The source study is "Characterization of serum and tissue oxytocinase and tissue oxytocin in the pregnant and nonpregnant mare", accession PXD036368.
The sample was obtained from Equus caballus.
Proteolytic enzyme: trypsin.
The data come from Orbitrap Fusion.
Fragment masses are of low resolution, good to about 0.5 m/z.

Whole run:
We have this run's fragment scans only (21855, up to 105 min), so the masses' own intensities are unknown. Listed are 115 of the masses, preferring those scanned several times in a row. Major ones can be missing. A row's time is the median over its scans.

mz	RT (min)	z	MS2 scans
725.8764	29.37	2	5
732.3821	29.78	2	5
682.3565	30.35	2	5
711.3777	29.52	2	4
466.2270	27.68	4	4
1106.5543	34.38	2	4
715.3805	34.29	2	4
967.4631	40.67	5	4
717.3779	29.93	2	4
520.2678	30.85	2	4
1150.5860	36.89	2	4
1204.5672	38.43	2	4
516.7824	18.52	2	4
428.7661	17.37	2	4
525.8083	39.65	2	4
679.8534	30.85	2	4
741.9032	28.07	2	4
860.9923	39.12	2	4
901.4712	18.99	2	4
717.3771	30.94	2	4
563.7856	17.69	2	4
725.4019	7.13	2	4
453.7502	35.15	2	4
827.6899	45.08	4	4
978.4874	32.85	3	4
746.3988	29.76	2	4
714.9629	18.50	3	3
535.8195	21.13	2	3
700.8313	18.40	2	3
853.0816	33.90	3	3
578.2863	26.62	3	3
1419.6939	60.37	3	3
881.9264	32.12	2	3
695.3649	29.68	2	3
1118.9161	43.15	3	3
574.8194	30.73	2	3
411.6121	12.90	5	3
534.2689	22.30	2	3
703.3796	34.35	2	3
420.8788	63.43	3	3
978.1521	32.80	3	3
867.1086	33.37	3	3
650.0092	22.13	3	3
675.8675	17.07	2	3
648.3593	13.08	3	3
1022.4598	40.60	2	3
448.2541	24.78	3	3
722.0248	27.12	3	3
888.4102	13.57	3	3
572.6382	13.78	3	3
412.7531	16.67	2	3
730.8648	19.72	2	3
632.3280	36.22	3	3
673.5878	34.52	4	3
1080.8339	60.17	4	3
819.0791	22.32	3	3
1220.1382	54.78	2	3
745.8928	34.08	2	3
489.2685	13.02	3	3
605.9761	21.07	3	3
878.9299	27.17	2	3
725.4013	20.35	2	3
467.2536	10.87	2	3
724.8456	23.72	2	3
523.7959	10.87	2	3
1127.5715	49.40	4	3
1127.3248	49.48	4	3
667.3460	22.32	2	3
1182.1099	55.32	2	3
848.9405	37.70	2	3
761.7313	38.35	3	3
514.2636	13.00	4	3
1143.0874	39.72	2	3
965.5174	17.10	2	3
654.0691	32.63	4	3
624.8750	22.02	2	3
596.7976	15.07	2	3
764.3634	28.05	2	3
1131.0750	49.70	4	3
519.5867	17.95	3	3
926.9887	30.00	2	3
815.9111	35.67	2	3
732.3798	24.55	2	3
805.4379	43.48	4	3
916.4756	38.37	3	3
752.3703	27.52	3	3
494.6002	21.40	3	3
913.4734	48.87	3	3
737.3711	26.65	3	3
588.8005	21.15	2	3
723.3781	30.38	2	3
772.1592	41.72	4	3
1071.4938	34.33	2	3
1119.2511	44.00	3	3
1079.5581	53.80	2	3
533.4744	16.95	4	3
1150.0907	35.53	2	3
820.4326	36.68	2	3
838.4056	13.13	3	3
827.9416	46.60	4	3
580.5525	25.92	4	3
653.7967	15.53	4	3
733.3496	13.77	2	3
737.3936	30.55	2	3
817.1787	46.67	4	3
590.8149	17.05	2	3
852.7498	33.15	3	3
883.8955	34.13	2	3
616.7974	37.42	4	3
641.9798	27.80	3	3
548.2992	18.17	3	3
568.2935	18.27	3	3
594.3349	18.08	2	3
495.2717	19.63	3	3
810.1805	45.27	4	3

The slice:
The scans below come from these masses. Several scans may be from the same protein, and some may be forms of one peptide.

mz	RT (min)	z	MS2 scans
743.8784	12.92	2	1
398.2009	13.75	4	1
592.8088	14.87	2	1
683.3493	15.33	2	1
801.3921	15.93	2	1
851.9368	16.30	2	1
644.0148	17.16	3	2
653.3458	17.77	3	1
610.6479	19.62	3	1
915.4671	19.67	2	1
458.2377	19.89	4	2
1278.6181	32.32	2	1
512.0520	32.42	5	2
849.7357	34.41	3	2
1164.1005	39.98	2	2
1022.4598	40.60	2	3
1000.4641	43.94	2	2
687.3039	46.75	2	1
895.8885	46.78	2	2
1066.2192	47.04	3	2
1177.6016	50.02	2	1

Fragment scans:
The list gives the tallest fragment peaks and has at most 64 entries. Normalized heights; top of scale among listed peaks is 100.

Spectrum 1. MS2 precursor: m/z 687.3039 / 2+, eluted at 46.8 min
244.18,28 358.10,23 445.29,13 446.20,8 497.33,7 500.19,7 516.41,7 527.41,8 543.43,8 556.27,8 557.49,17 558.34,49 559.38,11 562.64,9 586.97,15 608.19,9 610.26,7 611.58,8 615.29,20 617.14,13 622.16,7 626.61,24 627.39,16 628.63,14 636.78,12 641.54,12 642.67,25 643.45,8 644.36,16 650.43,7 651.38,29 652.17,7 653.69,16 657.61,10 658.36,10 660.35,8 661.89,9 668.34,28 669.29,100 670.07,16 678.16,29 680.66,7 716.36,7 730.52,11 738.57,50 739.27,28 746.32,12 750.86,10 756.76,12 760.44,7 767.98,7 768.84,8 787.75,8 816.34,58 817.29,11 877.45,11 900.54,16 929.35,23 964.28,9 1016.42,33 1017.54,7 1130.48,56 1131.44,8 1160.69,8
Call: FFDSFGDLSNPGA (prob. 99%)
Source protein: Hemoglobin subunit beta (HBB, P02062) (or a close relative)
Marked peaks:
244.18 y3
358.10 y4
445.29 y5
558.34 y6
877.45 y9
497.33 b4
644.36 b5
816.34 b7
929.35 b8
1016.42 b9
1130.48 b10
678.16 parent-18^2
559.38 y6 M+1
817.29 b7 M+1
1017.54 b9 M+1
1131.44 b10 M+1

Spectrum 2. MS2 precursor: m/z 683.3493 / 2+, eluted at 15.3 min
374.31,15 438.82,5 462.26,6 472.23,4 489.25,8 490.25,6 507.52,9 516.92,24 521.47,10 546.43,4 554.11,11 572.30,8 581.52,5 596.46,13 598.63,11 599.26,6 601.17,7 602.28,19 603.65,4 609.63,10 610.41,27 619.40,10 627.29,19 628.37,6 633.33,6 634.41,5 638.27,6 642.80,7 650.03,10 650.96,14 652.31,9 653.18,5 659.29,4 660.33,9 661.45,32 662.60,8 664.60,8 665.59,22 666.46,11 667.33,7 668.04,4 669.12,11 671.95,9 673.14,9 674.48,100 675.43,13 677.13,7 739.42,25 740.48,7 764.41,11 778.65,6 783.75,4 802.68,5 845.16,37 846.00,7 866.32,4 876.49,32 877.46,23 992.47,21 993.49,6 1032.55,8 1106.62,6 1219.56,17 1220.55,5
Call: FGEGVHHLDNLK (prob. 99%)
Source protein: Hemoglobin subunit beta (HBB, P02062) (or a close relative)
Marked peaks:
374.31 y3
489.25 y4
602.28 y5
739.42 y6
876.49 y7
438.82 y7^2
1032.55 y9
516.92 y9^2
490.25 b5
627.29 b6
764.41 b7
877.46 b8
992.47 b9
1106.62 b10
1219.56 b11
462.26 a5
674.48 parent-18^2
628.37 b6 M+1
740.48 y6 M+1
993.49 b9 M+1
1220.55 b11 M+1

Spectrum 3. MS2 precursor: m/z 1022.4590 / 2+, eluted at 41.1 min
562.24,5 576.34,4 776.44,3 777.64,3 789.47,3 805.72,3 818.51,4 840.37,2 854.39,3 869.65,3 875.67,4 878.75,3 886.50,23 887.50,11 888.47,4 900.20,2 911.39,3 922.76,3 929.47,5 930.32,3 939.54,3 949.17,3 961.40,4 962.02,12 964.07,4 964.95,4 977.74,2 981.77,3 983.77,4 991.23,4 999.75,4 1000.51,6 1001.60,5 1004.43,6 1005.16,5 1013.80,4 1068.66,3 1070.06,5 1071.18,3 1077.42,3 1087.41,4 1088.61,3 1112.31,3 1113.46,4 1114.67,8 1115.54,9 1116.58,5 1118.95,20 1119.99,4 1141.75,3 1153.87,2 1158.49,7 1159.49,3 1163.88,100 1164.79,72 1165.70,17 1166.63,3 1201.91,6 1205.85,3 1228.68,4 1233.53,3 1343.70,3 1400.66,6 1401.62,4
Compared with scan 1, the neutral mass is about 670.31 Da heavier. Recurring here: scan 1's b8. Shifted by that mass: scan 1's y5 to 1115.54 (y11 here), y6 to 1228.68 (y12 here).
Call: FFDSFGDLS[Formyl]NPGAVM[Oxidation]GNPK (prob. 80%); else FFDSFGDLS[Formyl]NPGAVMGNP[Oxidation]K (prob. 5%)
Too few site-determining ions to place the modification firmly.
Source protein: Hemoglobin subunit beta (HBB, P02062) (or a close relative)
Marked peaks (first sequence):
562.24 y5
789.47 y8
886.50 y9
1000.51 y10
1115.54 y11
1228.68 y12
1343.70 y13
1400.66 y14
929.47 b8
1158.49 b10
911.39 b8-18
887.50 y9 M+1
930.32 b8 M+1
1001.60 y10 M+1
1116.58 y11 M+1
1159.49 b10 M+1
1401.62 y14 M+1

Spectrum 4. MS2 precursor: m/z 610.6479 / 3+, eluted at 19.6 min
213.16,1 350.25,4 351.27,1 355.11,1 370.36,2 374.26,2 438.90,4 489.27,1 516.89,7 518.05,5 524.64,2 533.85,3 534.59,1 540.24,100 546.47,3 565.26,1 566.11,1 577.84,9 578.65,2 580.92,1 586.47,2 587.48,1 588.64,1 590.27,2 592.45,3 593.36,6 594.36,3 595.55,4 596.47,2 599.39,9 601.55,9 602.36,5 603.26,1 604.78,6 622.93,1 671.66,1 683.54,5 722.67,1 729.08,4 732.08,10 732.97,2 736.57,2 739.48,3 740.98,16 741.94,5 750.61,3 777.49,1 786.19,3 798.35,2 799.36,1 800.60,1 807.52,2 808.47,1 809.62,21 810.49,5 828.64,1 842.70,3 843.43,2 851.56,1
Relative to scan 2, this peptide measures about 464.24 Da heavier. The peaks in common include scan 2's y3, y6, y7^2 and y9^2.
Call: VLHS[Formyl]FGEGVHHLDNLK (prob. 90%)
Source protein: Hemoglobin subunit beta (HBB, P02062) (or a close relative)
Marked peaks:
374.26 y3
739.48 y6
438.90 y7^2
516.89 y9^2
683.54 y12^2
740.98 y13^2
809.62 y14^2
540.24 y14^3
577.84 y15^3
350.25 b3
546.47 b10^2
729.08 b13^2
786.19 b14^2
842.70 b15^2
732.08 y13-18^2
351.27 b3 M+1

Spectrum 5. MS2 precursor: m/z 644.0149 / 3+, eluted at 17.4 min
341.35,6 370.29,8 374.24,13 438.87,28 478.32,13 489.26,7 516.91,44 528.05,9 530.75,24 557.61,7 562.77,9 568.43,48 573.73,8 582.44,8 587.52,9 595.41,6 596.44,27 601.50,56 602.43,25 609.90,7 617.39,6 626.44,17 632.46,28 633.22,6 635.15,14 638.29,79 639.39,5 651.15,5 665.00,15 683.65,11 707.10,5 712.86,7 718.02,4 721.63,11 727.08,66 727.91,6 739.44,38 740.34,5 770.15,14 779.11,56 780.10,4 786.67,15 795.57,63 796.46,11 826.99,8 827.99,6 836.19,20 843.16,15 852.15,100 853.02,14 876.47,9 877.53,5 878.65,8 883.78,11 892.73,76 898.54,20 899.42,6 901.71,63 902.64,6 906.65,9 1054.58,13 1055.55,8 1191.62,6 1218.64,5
Compared with scan 2, the neutral mass is about 564.34 Da heavier. Shared peaks include that scan's y3, y4, y6, y7, y7^2 and y9^2. Shifted by that mass: scan 2's b5 to 1054.58 (b10 here), b6 to 1191.62 (b11 here).
Call: KVLHSFGEGVHHLDNLK (prob. 99%)
Source protein: Hemoglobin subunit beta (HBB, P02062) (or a close relative)
Marked peaks:
374.24 y3
489.26 y4
739.44 y6
370.29 y6^2
876.47 y7
438.87 y7^2
516.91 y9^2
1218.64 y11
609.90 y11^2
683.65 y12^2
727.08 y13^2
795.57 y14^2
530.75 y14^3
852.15 y15^2
568.43 y15^3
901.71 y16^2
601.50 y16^3
341.35 b3
898.54 b8
1054.58 b10
528.05 b10^2
1191.62 b11
596.44 b11^2
665.00 b12^2
721.63 b13^2
779.11 b14^2
836.19 b15^2
892.73 b16^2
718.02 y13-18^2
786.67 y14-18^2
843.16 y15-18^2
587.52 b11-18^2
770.15 b14-18^2
826.99 b15-18^2
883.78 b16-18^2
478.32 b4 or b9^2
638.29 parent-18^3
740.34 y6 M+1
877.53 y7 M+1
899.42 b8 M+1
1055.55 b10 M+1

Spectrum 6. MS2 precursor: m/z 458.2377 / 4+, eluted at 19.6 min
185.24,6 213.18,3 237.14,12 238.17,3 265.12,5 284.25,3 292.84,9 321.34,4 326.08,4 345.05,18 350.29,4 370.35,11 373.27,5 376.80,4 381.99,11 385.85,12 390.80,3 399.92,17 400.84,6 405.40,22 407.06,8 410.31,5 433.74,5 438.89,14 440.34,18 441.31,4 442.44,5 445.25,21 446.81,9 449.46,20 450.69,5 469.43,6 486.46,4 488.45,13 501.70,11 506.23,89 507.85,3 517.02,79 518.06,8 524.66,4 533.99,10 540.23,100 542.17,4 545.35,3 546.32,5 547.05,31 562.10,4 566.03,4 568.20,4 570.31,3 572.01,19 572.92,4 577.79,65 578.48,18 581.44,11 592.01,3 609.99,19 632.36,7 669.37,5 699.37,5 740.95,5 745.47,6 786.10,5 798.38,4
Same neutral mass as scan 4, in a different charge state and at about the same time. Recurring here: scan 4's b3, b10^2, y7^2, y9^2, y13^2, y14^3 and y15^3.
Call: VLHS[Formyl]FGEGVHHLDNLK (prob. 85%)
Source protein: Hemoglobin subunit beta (HBB, P02062) (or a close relative)
Marked peaks:
370.35 y6^2
438.89 y7^2
488.45 y8^2
517.02 y9^2
345.05 y9^3
581.44 y10^2
609.99 y11^2
407.06 y11^3
740.95 y13^2
540.23 y14^3
577.79 y15^3
213.18 b2
350.29 b3
669.37 b6
798.38 b7
399.92 b7^2
546.32 b10^2
185.24 a2

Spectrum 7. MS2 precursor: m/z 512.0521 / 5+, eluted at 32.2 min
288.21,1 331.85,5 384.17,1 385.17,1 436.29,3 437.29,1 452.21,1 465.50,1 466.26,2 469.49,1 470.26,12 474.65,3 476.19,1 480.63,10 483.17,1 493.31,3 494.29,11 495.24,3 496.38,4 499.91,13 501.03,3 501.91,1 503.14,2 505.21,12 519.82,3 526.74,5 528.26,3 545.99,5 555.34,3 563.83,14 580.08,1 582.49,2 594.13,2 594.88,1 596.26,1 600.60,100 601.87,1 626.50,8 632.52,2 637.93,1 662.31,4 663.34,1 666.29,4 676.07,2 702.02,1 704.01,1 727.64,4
Call: GTFAALSELHC[Carbamidomethyl]DKLHVDPENFR (prob. 90%)
Source protein: Hemoglobin subunit beta (HBB, P02062) (or a close relative)
Marked peaks:
436.29 y3
662.31 y5
331.85 y5^2
563.83 y9^2
437.29 y3 M+1
663.34 y5 M+1

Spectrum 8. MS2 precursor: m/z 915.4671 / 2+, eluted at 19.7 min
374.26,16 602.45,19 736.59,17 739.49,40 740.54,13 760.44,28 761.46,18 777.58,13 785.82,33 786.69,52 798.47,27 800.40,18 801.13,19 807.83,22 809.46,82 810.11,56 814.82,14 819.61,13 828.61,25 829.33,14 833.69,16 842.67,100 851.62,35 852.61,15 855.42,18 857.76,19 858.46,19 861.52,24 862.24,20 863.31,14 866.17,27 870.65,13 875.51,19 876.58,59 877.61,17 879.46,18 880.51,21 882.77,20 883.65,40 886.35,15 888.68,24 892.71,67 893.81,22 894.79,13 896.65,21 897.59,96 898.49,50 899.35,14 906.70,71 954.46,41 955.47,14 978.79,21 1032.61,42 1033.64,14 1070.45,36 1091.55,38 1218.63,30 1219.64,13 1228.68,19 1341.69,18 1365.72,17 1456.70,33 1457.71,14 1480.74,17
Same neutral mass as scan 4, in a different charge state and at about the same time. The peaks in common include that scan's b14^2, b15^2, y3, y6 and y14^2.
Call: VLHS[Formyl]FGEGVHHLDNLK (prob. 90%)
Source protein: Hemoglobin subunit beta (HBB, P02062) (or a close relative)
Marked peaks:
374.26 y3
602.45 y5
739.49 y6
876.58 y7
1032.61 y9
1218.63 y11
1365.72 y12
1480.74 y13
809.46 y14^2
866.17 y15^2
798.47 b7
855.42 b8
954.46 b9
1091.55 b10
1228.68 b11
1341.69 b12
1456.70 b13
785.82 b14^2
842.67 b15^2
858.46 y7-18
906.70 parent-18^2
740.54 y6 M+1
877.61 y7 M+1
955.47 b9 M+1
1033.64 y9 M+1
1219.64 y11 M+1
1457.71 b13 M+1

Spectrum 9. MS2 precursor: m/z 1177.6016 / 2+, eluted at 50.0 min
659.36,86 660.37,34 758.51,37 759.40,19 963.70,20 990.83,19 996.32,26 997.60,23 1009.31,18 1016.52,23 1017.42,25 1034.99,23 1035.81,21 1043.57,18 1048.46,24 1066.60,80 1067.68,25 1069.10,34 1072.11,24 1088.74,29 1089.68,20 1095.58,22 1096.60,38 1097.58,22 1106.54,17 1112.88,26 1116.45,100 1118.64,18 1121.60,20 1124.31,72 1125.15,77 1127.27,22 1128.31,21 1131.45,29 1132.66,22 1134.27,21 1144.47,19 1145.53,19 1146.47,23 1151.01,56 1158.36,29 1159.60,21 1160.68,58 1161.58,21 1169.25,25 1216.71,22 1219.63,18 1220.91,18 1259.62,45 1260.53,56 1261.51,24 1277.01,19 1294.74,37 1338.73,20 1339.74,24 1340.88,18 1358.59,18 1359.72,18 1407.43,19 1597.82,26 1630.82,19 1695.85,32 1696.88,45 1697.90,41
Call: AAVLALWDK[Formyl]VNEEEVGGEALGR (prob. 40%)
Source protein: Hemoglobin subunit beta (HBB, P02062) (or a close relative), if the peptide is right
Marked peaks:
659.36 y7
758.51 y8
1016.52 y10
1145.53 y11
1259.62 y12
1358.59 y13
1106.54 y20^2
1095.58 b10
1338.73 b12
1695.85 b15
660.37 y7 M+1
759.40 y8 M+1
1359.72 y13 M+1

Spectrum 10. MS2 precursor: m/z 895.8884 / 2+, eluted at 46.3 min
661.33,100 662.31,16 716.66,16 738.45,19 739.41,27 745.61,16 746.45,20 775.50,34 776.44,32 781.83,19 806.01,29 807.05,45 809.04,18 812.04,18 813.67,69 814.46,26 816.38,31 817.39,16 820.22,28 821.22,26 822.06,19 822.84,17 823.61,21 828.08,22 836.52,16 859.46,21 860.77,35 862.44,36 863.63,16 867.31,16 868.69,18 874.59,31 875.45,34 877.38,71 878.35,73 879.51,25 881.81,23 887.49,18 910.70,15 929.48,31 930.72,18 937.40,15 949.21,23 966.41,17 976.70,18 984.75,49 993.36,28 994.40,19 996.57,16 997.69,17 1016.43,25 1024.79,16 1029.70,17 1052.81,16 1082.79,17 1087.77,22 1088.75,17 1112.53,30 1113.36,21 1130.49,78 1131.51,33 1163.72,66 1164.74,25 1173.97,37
Call: FFDSFGDLSNP[Oxidation]GAVMGN (prob. 30%); else FFDSFGDLSNPGAVM[Oxidation]GN (prob. 15%)
Too few site-determining ions to place the modification firmly.
Source protein: Hemoglobin subunit beta (HBB, P02062) (or a close relative), if the peptide is right
Marked peaks (first sequence):
661.33 y7
775.50 y8
862.44 y9
816.38 b7
929.48 b8
1016.43 b9
1130.49 b10
1112.53 b10-18
662.31 y7 M+1
817.39 b7 M+1
863.63 y9 M+1
1113.36 b10-18 M+1
1131.51 b10 M+1

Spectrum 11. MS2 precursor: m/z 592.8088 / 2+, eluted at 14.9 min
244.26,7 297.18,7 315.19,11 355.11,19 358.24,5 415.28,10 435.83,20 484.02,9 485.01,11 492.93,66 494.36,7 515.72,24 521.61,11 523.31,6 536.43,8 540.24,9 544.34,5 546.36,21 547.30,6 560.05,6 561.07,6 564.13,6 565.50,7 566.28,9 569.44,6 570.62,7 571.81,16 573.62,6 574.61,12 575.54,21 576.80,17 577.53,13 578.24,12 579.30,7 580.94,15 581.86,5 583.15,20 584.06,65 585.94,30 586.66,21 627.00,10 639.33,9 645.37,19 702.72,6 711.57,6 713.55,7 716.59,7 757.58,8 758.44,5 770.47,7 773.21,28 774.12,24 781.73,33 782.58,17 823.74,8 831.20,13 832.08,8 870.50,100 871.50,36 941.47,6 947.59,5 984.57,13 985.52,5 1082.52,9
Call: LSNPGAVMGNPK (prob. 99%)
Source protein: Hemoglobin subunit beta (HBB, P02062) (or a close relative)
Marked peaks:
244.26 y2
358.24 y3
415.28 y4
546.36 y5
645.37 y6
870.50 y9
435.83 y9^2
984.57 y10
492.93 y10^2
536.43 y11^2
315.19 b3
540.24 b6
639.33 b7
770.47 b8
941.47 b10
297.18 b3-18
523.31 b6-17
584.06 parent-18^2
547.30 y5 M+1
871.50 y9 M+1
985.52 y10 M+1

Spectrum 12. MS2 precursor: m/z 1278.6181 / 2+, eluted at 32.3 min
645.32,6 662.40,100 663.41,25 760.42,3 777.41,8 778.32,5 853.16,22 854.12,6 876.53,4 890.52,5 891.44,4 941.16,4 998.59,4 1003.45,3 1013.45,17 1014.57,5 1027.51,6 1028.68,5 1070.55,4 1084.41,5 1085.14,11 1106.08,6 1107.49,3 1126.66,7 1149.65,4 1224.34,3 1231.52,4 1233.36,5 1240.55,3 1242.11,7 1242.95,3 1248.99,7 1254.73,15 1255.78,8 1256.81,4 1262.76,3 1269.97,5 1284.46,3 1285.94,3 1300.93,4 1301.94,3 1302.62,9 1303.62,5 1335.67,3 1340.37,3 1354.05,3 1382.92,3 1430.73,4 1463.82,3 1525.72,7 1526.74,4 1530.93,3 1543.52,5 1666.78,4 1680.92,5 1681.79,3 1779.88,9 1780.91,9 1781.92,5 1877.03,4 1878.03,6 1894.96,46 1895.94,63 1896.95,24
Call: GTFAALSELHC[Carbamidomethyl]DKLHVDPENFR (prob. 90%)
Source protein: Hemoglobin subunit beta (HBB, P02062) (or a close relative)
Marked peaks:
662.40 y5
876.53 y7
1013.45 y8
1126.66 y9
1254.73 y10
1666.78 y13
998.59 y16^2
1027.51 b10
1302.62 b12
1430.73 b13
1680.92 b15
1894.96 b17
645.32 y5-17
1525.72 b14-18
1877.03 b17-18
1878.03 b17-17
1779.88 y14 or b16
663.41 y5 M+1
1014.57 y8 M+1
1028.68 b10 M+1
1255.78 y10 M+1
1303.62 b12 M+1
1681.79 b15 M+1
1895.94 b17 M+1

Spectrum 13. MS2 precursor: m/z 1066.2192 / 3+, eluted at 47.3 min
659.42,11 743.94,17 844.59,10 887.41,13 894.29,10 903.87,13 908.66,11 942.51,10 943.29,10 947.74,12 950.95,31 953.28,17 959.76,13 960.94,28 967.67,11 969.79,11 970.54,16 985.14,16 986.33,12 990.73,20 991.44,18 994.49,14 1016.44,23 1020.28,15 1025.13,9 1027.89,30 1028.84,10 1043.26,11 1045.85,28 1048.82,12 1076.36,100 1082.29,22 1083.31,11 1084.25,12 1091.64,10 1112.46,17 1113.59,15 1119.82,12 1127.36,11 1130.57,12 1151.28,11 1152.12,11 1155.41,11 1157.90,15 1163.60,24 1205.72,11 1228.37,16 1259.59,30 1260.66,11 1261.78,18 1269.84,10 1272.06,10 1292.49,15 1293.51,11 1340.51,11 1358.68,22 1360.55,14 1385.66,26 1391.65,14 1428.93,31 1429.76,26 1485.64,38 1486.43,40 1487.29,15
Call: VQLSGEEKAAVLALWDKVNEEEVGGEALGR (prob. 99%)
Source protein: Hemoglobin subunit beta (HBB, P02062) (or a close relative)
Marked peaks:
659.42 y7
887.41 y9
1016.44 y10
1259.59 y12
1358.68 y13
1486.43 y14
743.94 y14^2
894.29 y16^2
950.95 y17^2
1043.26 y19^2
1163.60 y22^2
1292.49 y24^2
1428.93 y27^2
1485.64 y28^2
942.51 b9
1112.46 b11
969.79 b18^2
1269.84 b23^2
1391.65 b14-18 or b26^2
1113.59 b11 M+1
1260.66 y12 M+1
1487.29 y14 M+1

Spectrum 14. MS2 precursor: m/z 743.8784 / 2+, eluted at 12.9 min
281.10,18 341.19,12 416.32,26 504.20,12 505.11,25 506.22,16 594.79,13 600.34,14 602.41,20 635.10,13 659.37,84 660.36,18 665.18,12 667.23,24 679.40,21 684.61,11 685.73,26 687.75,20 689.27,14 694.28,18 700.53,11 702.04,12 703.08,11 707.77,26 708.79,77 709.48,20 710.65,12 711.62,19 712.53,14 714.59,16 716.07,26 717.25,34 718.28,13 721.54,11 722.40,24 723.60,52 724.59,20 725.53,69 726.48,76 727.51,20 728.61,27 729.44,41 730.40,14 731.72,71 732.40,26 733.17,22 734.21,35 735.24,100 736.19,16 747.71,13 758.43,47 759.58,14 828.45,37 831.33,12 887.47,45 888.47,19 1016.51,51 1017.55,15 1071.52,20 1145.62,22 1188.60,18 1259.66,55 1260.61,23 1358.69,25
Compared with scan 13, this peptide measures about 1709.89 Da lighter. Shared peaks include that scan's y7, y9, y10, y12 and y13.
Call: KVNEEEVGGEALGR (prob. 99%)
Source protein: Hemoglobin subunit beta (HBB, P02062) (or a close relative)
Marked peaks:
416.32 y4
602.41 y6
659.37 y7
758.43 y8
887.47 y9
1016.51 y10
1145.62 y11
1259.66 y12
1358.69 y13
600.34 b5
729.44 b6
828.45 b7
1071.52 b10
735.24 parent-18^2
660.36 y7 M+1
730.40 b6 M+1
759.58 y8 M+1
888.47 y9 M+1
1017.55 y10 M+1
1260.61 y12 M+1

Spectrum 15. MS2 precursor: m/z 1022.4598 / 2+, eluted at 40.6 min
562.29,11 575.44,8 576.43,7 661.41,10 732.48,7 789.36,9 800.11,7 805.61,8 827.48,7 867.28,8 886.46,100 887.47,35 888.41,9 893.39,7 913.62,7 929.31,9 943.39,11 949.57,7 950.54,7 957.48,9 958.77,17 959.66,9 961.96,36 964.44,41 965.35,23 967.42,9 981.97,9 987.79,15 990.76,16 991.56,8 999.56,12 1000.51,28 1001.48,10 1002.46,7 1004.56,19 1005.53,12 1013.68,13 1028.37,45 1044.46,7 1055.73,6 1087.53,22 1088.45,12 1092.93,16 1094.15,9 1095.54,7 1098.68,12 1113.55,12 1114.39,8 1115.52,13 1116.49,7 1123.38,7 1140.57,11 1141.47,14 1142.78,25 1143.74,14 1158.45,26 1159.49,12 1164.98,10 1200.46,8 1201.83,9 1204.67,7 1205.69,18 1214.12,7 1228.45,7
Call: FFDSFGDLS[Formyl]NPGAVM[Oxidation]GNPK (prob. 20%); else FFDS[Formyl]FGDLSNPGAVM[Oxidation]GNPK (prob. 15%)
Too few site-determining ions to place the modification firmly.
Source protein: Hemoglobin subunit beta (HBB, P02062) (or a close relative), if the peptide is right
Marked peaks (first sequence):
562.29 y5
661.41 y6
732.48 y7
789.36 y8
886.46 y9
1000.51 y10
1115.52 y11
929.31 b8
1044.46 b9
1158.45 b10
1141.47 b10-17
1013.68 parent-18^2
887.47 y9 M+1
1001.48 y10 M+1
1116.49 y11 M+1
1159.49 b10 M+1

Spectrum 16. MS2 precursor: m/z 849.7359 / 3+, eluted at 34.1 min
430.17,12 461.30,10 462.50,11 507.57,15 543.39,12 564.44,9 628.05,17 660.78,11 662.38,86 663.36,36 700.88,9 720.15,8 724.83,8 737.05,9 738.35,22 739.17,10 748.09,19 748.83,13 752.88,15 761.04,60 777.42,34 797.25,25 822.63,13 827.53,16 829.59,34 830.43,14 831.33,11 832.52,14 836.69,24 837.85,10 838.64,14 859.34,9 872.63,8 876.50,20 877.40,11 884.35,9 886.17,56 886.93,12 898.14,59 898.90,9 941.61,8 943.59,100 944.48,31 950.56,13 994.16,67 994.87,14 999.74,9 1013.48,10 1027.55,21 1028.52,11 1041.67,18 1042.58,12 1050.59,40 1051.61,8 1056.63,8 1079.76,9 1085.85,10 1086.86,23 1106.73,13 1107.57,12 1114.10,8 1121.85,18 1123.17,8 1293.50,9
Compared with scan 12, this peptide measures about 9.04 Da lighter. Recurring here: that scan's b10, y5, y7 and y8. Moved by the same mass, divided by the ion's charge: that scan's b12 to 1293.50, y16^2 to 994.16.
Call: GTFAALSELHC[Trioxidation]DKLHVDPENFR (prob. 85%)
Source protein: Hemoglobin subunit beta (HBB, P02062) (or a close relative)
Marked peaks:
662.38 y5
876.50 y7
1013.48 y8
761.04 y12^2
829.59 y13^2
950.56 y15^2
994.16 y16^2
1050.59 y17^2
724.83 y18^3
1121.85 y19^2
1027.55 b10
1293.50 b12
836.69 b15^2
943.59 b17^2
1056.63 b19^2
827.53 b15-18^2
628.05 y10^2 or y15-18^3
777.42 y6 or b8
886.17 y14^2 or b16^2
663.36 y5 M+1
877.40 y7 M+1
1028.52 b10 M+1

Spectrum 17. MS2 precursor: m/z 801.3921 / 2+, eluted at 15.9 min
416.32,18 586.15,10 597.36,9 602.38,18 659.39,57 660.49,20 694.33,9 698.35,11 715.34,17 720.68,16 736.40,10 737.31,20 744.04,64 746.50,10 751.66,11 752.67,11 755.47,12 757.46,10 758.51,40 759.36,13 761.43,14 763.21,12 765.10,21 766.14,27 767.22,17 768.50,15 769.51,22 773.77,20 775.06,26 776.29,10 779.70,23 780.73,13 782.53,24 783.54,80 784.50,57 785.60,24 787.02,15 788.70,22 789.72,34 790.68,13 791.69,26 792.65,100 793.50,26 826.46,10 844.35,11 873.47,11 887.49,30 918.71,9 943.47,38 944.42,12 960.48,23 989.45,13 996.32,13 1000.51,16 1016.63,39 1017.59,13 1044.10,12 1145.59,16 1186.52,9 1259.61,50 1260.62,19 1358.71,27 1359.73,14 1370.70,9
Relative to scan 14, this peptide measures about 115.03 Da heavier. The peaks in common include scan 14's y6, y7, y8, y9, y10, y11, y12 and y13. Moved by the same mass: scan 14's b5 to 715.34 (b6 here), b6 to 844.35 (b7 here), b7 to 943.47 (b8 here), b10 to 1186.52 (b11 here).
Call: DKVNEEEVGGEALGR (prob. 99%)
Source protein: Hemoglobin subunit beta (HBB, P02062) (or a close relative)
Marked peaks:
416.32 y4
602.38 y6
659.39 y7
758.51 y8
887.49 y9
1016.63 y10
1145.59 y11
1259.61 y12
1358.71 y13
744.04 y14^2
715.34 b6
844.35 b7
943.47 b8
1000.51 b9
1186.52 b11
1370.70 b13
698.35 b6-17
826.46 b7-18
792.65 parent-18^2
660.49 y7 M+1
759.36 y8 M+1
944.42 b8 M+1
1017.59 y10 M+1
1260.62 y12 M+1
1359.73 y13 M+1

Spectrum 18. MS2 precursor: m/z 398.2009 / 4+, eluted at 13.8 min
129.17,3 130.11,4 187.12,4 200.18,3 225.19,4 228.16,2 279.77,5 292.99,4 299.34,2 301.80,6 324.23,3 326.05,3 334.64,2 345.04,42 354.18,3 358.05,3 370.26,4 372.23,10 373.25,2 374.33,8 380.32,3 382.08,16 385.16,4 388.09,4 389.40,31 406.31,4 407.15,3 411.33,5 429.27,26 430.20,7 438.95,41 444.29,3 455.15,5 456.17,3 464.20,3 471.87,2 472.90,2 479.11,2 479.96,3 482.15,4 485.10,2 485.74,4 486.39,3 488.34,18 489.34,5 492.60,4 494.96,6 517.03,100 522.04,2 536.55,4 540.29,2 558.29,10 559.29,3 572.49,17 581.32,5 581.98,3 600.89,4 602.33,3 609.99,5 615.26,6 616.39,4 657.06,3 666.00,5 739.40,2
Relative to scan 2, the neutral mass is about 224.09 Da heavier. Shared peaks include that scan's y3, y5, y6, y7^2 and y9^2.
Call: HSFGEGVHHLDNLK (prob. 99%)
Source protein: Hemoglobin subunit beta (HBB, P02062) (or a close relative)
Marked peaks:
374.33 y3
602.33 y5
739.40 y6
438.95 y7^2
488.34 y8^2
517.03 y9^2
345.04 y9^3
581.32 y10^2
225.19 b2
372.23 b3
429.27 b4
558.29 b5
615.26 b6
129.17 y1-18
572.49 y10-18^2
382.08 y10-18^3
354.18 b3-18
540.29 b5-18
373.25 b3 M+1
430.20 b4 M+1
559.29 b5 M+1

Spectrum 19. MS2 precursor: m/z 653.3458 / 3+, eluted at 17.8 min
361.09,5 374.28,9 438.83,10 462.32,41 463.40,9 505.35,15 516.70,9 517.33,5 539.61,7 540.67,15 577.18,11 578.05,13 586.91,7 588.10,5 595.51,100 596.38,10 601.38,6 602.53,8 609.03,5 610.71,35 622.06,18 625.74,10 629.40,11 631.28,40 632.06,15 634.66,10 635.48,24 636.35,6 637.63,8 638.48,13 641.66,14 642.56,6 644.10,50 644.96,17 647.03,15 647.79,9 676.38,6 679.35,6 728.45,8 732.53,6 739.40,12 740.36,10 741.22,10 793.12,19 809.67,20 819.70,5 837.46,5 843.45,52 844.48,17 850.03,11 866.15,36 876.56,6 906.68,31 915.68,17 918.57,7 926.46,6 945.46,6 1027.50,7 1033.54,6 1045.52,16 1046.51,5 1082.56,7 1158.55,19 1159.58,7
Relative to scan 5, this peptide measures about 27.99 Da heavier. Recurring here: that scan's y3, y6, y7, y7^2 and y9^2. Shifted by that mass, divided by the ion's charge: that scan's b8 to 926.46, b10 to 1082.56, b14^2 to 793.12, b15^2 to 850.03, b16^2 to 906.68.
Call: KVLHS[Formyl]FGEGVHHLDNLK (prob. 85%)
Source protein: Hemoglobin subunit beta (HBB, P02062) (or a close relative)
Marked peaks:
374.28 y3
602.53 y5
739.40 y6
876.56 y7
438.83 y7^2
516.70 y9^2
809.67 y14^2
866.15 y15^2
915.68 y16^2
926.46 b8
1082.56 b10
793.12 b14^2
850.03 b15^2
906.68 b16^2
610.71 b11^2 or y16^3

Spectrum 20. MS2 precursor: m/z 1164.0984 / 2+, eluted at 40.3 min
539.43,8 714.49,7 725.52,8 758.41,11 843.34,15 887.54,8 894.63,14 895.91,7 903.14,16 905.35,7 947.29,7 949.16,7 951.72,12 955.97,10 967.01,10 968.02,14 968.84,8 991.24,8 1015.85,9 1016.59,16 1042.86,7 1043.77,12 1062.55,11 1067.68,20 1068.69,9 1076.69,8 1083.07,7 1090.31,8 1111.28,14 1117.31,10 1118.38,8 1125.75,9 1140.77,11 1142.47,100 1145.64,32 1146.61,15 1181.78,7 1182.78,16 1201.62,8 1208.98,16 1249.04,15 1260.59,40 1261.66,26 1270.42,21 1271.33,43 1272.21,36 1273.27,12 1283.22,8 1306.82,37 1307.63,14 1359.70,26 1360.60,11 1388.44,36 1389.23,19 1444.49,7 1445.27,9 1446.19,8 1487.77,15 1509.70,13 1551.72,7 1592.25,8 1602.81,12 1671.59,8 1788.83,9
Compared with scan 17, the neutral mass is about 725.41 Da heavier. Recurring here: that scan's y8, y9, y10 and y11.
Call: AAVLALWDKVN[Deamidated]EEEVGGEALGR (prob. 98%)
Source protein: Hemoglobin subunit beta (HBB, P02062) (or a close relative)
Marked peaks:
758.41 y8
887.54 y9
1016.59 y10
1145.64 y11
1260.59 y12
1359.70 y13
1487.77 y14
1602.81 y15
1788.83 y16
1043.77 y19^2
539.43 b6
725.52 b7
1067.68 b10
1182.78 b11
1551.72 b14-18
951.72 y17^2 or b9-17
1068.69 b10 M+1
1146.61 y11 M+1
1261.66 y12 M+1
1360.60 y13 M+1

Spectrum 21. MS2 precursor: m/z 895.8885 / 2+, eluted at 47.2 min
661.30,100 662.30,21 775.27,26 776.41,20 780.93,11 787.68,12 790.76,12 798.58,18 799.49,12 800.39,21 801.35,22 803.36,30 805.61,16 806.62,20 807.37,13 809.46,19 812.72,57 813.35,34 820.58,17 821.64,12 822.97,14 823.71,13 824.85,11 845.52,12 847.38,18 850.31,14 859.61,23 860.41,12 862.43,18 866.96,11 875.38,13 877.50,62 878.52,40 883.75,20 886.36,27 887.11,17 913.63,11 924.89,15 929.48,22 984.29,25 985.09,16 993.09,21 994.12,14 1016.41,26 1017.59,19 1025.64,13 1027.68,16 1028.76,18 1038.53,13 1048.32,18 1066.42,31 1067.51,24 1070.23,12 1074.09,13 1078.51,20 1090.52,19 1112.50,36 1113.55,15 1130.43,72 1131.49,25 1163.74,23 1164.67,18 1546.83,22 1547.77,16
Call: FFDSFGDLSNP[Oxidation]GAVMGN (prob. 45%); else FFDSFGDLSNPGAVM[Oxidation]GN (prob. 25%)
Too few site-determining ions to place the modification firmly.
Source protein: Hemoglobin subunit beta (HBB, P02062) (or a close relative), if the peptide is right
Marked peaks (first sequence):
661.30 y7
775.27 y8
862.43 y9
1090.52 y11
929.48 b8
1016.41 b9
1130.43 b10
1112.50 b10-18
887.11 parent-18^2
662.30 y7 M+1
1017.59 b9 M+1
1113.55 b10-18 M+1
1131.49 b10 M+1

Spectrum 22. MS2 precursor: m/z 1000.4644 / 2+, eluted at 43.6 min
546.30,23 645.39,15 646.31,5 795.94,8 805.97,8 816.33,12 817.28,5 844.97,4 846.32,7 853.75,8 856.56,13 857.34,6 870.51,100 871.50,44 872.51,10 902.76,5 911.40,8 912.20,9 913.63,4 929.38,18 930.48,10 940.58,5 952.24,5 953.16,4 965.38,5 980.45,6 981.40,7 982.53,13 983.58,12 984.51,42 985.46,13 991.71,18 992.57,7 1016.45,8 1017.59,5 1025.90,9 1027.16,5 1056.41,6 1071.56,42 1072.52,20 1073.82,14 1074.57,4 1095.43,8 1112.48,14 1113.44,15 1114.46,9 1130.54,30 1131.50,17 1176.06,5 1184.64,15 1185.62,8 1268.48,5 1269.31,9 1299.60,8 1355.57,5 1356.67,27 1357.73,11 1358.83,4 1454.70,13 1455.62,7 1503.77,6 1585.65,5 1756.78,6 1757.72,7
Compared with scan 1, the neutral mass is about 626.32 Da heavier. Shared peaks include scan 1's b7, b8, b9 and b10. Moved by the same mass: that scan's y3 to 870.51 (y9 here), y4 to 984.51 (y10 here), y5 to 1071.56 (y11 here), y6 to 1184.64 (y12 here), y9 to 1503.77 (y15 here).
Call: FFDSFGDLSNPGAVMGNPK (prob. 99%)
Source protein: Hemoglobin subunit beta (HBB, P02062) (or a close relative)
Marked peaks:
546.30 y5
645.39 y6
870.51 y9
984.51 y10
1071.56 y11
1184.64 y12
1299.60 y13
1356.67 y14
1503.77 y15
795.94 y16^2
853.75 y17^2
816.33 b7
929.38 b8
1016.45 b9
1130.54 b10
1355.57 b13
1454.70 b14
1585.65 b15
1756.78 b17
911.40 b8-18
1112.48 b10-18
1113.44 b10-17
991.71 parent-18^2
646.31 y6 M+1
817.28 b7 M+1
871.50 y9 M+1
930.48 b8 M+1
985.46 y10 M+1
1017.59 b9 M+1
1072.52 y11 M+1
1114.46 b10-17 M+1
1131.50 b10 M+1
1185.62 y12 M+1
1357.73 y14 M+1
1455.62 b14 M+1
1757.72 b17 M+1

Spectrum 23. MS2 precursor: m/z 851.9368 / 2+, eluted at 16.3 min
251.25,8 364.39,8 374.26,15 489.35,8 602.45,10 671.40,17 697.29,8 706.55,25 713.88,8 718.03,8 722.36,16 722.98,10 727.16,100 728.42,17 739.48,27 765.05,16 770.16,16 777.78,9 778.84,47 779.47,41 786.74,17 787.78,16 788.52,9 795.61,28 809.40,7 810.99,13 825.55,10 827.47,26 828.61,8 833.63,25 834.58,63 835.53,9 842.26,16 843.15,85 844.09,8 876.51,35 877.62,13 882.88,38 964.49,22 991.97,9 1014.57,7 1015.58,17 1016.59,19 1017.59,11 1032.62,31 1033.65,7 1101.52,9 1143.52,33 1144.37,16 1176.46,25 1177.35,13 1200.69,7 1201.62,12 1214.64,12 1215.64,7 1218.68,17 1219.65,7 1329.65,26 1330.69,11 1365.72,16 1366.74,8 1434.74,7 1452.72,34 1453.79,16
Relative to scan 18, this peptide measures about 113.08 Da heavier. Recurring here: that scan's y3, y5 and y6. Shifted by that mass: scan 18's b5 to 671.40 (b6 here), b6 to 728.42 (b7 here).
Call: LHSFGEGVHHLDNLK (prob. 99%)
Source protein: Hemoglobin subunit beta (HBB, P02062) (or a close relative)
Marked peaks:
374.26 y3
489.35 y4
602.45 y5
739.48 y6
876.51 y7
1032.62 y9
1218.68 y11
1365.72 y12
1452.72 y13
727.16 y13^2
795.61 y14^2
251.25 b2
671.40 b6
728.42 b7
827.47 b8
964.49 b9
1101.52 b10
1214.64 b11
1329.65 b12
778.84 b14^2
1014.57 y9-18
1015.58 y9-17
1200.69 y11-18
1201.62 y11-17
1434.74 y13-18
718.03 y13-18^2
809.40 b8-18
722.36 b13^2 or y6-17
843.15 parent-18^2
828.61 b8 M+1
877.62 y7 M+1
1033.65 y9 M+1
1215.64 b11 M+1
1219.65 y11 M+1
1330.69 b12 M+1
1366.74 y12 M+1
1453.79 y13 M+1

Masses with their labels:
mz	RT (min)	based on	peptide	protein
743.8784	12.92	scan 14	KVNEEEVGGEALGR	HBB (or a close relative)
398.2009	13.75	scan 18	HSFGEGVHHLDNLK	HBB (or a close relative)
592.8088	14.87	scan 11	LSNPGAVMGNPK	HBB (or a close relative)
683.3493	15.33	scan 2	FGEGVHHLDNLK	HBB (or a close relative)
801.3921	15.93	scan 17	DKVNEEEVGGEALGR	HBB (or a close relative)
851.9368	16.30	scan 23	LHSFGEGVHHLDNLK	HBB (or a close relative)
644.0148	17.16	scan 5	KVLHSFGEGVHHLDNLK	HBB (or a close relative)
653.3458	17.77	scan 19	KVLHS[Formyl]FGEGVHHLDNLK	HBB (or a close relative)
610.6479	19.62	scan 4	VLHS[Formyl]FGEGVHHLDNLK	HBB (or a close relative)
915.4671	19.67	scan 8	VLHS[Formyl]FGEGVHHLDNLK	HBB (or a close relative)
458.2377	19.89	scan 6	VLHS[Formyl]FGEGVHHLDNLK	HBB (or a close relative)
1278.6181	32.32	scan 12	GTFAALSELHC[Carbamidomethyl]DKLHVDPENFR	HBB (or a close relative)
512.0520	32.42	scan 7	GTFAALSELHC[Carbamidomethyl]DKLHVDPENFR	HBB (or a close relative)
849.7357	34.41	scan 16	GTFAALSELHC[Trioxidation]DKLHVDPENFR	HBB (or a close relative)
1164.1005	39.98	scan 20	AAVLALWDKVN[Deamidated]EEEVGGEALGR	HBB (or a close relative)
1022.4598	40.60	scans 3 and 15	FFDSFGDLS[Formyl]NPGAVM[Oxidation]GNPK (site uncertain)	HBB (or a close relative)
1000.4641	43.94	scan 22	FFDSFGDLSNPGAVMGNPK	HBB (or a close relative)
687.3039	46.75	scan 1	FFDSFGDLSNPGA	HBB (or a close relative)
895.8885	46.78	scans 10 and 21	FFDSFGDLSNP[Oxidation]GAVMGN (only a guess)	HBB (or a close relative), if the peptide is right
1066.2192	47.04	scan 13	VQLSGEEKAAVLALWDKVNEEEVGGEALGR	HBB (or a close relative)
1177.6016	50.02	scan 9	AAVLALWDK[Formyl]VNEEEVGGEALGR (only a guess)	HBB (or a close relative), if the peptide is right

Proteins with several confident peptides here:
- Scans 1, 2, 3, 4, 5, 6, 7, 8, 11, 12, 13, 14, 16, 17, 18, 19, 20, 22 and 23: 13 peptides of Hemoglobin subunit beta (HBB, P02062). These scans cover residues 1-30, 41-59 and 66-104 of its 146 residues. Scans 9, 10, 15 and 21 may belong here too.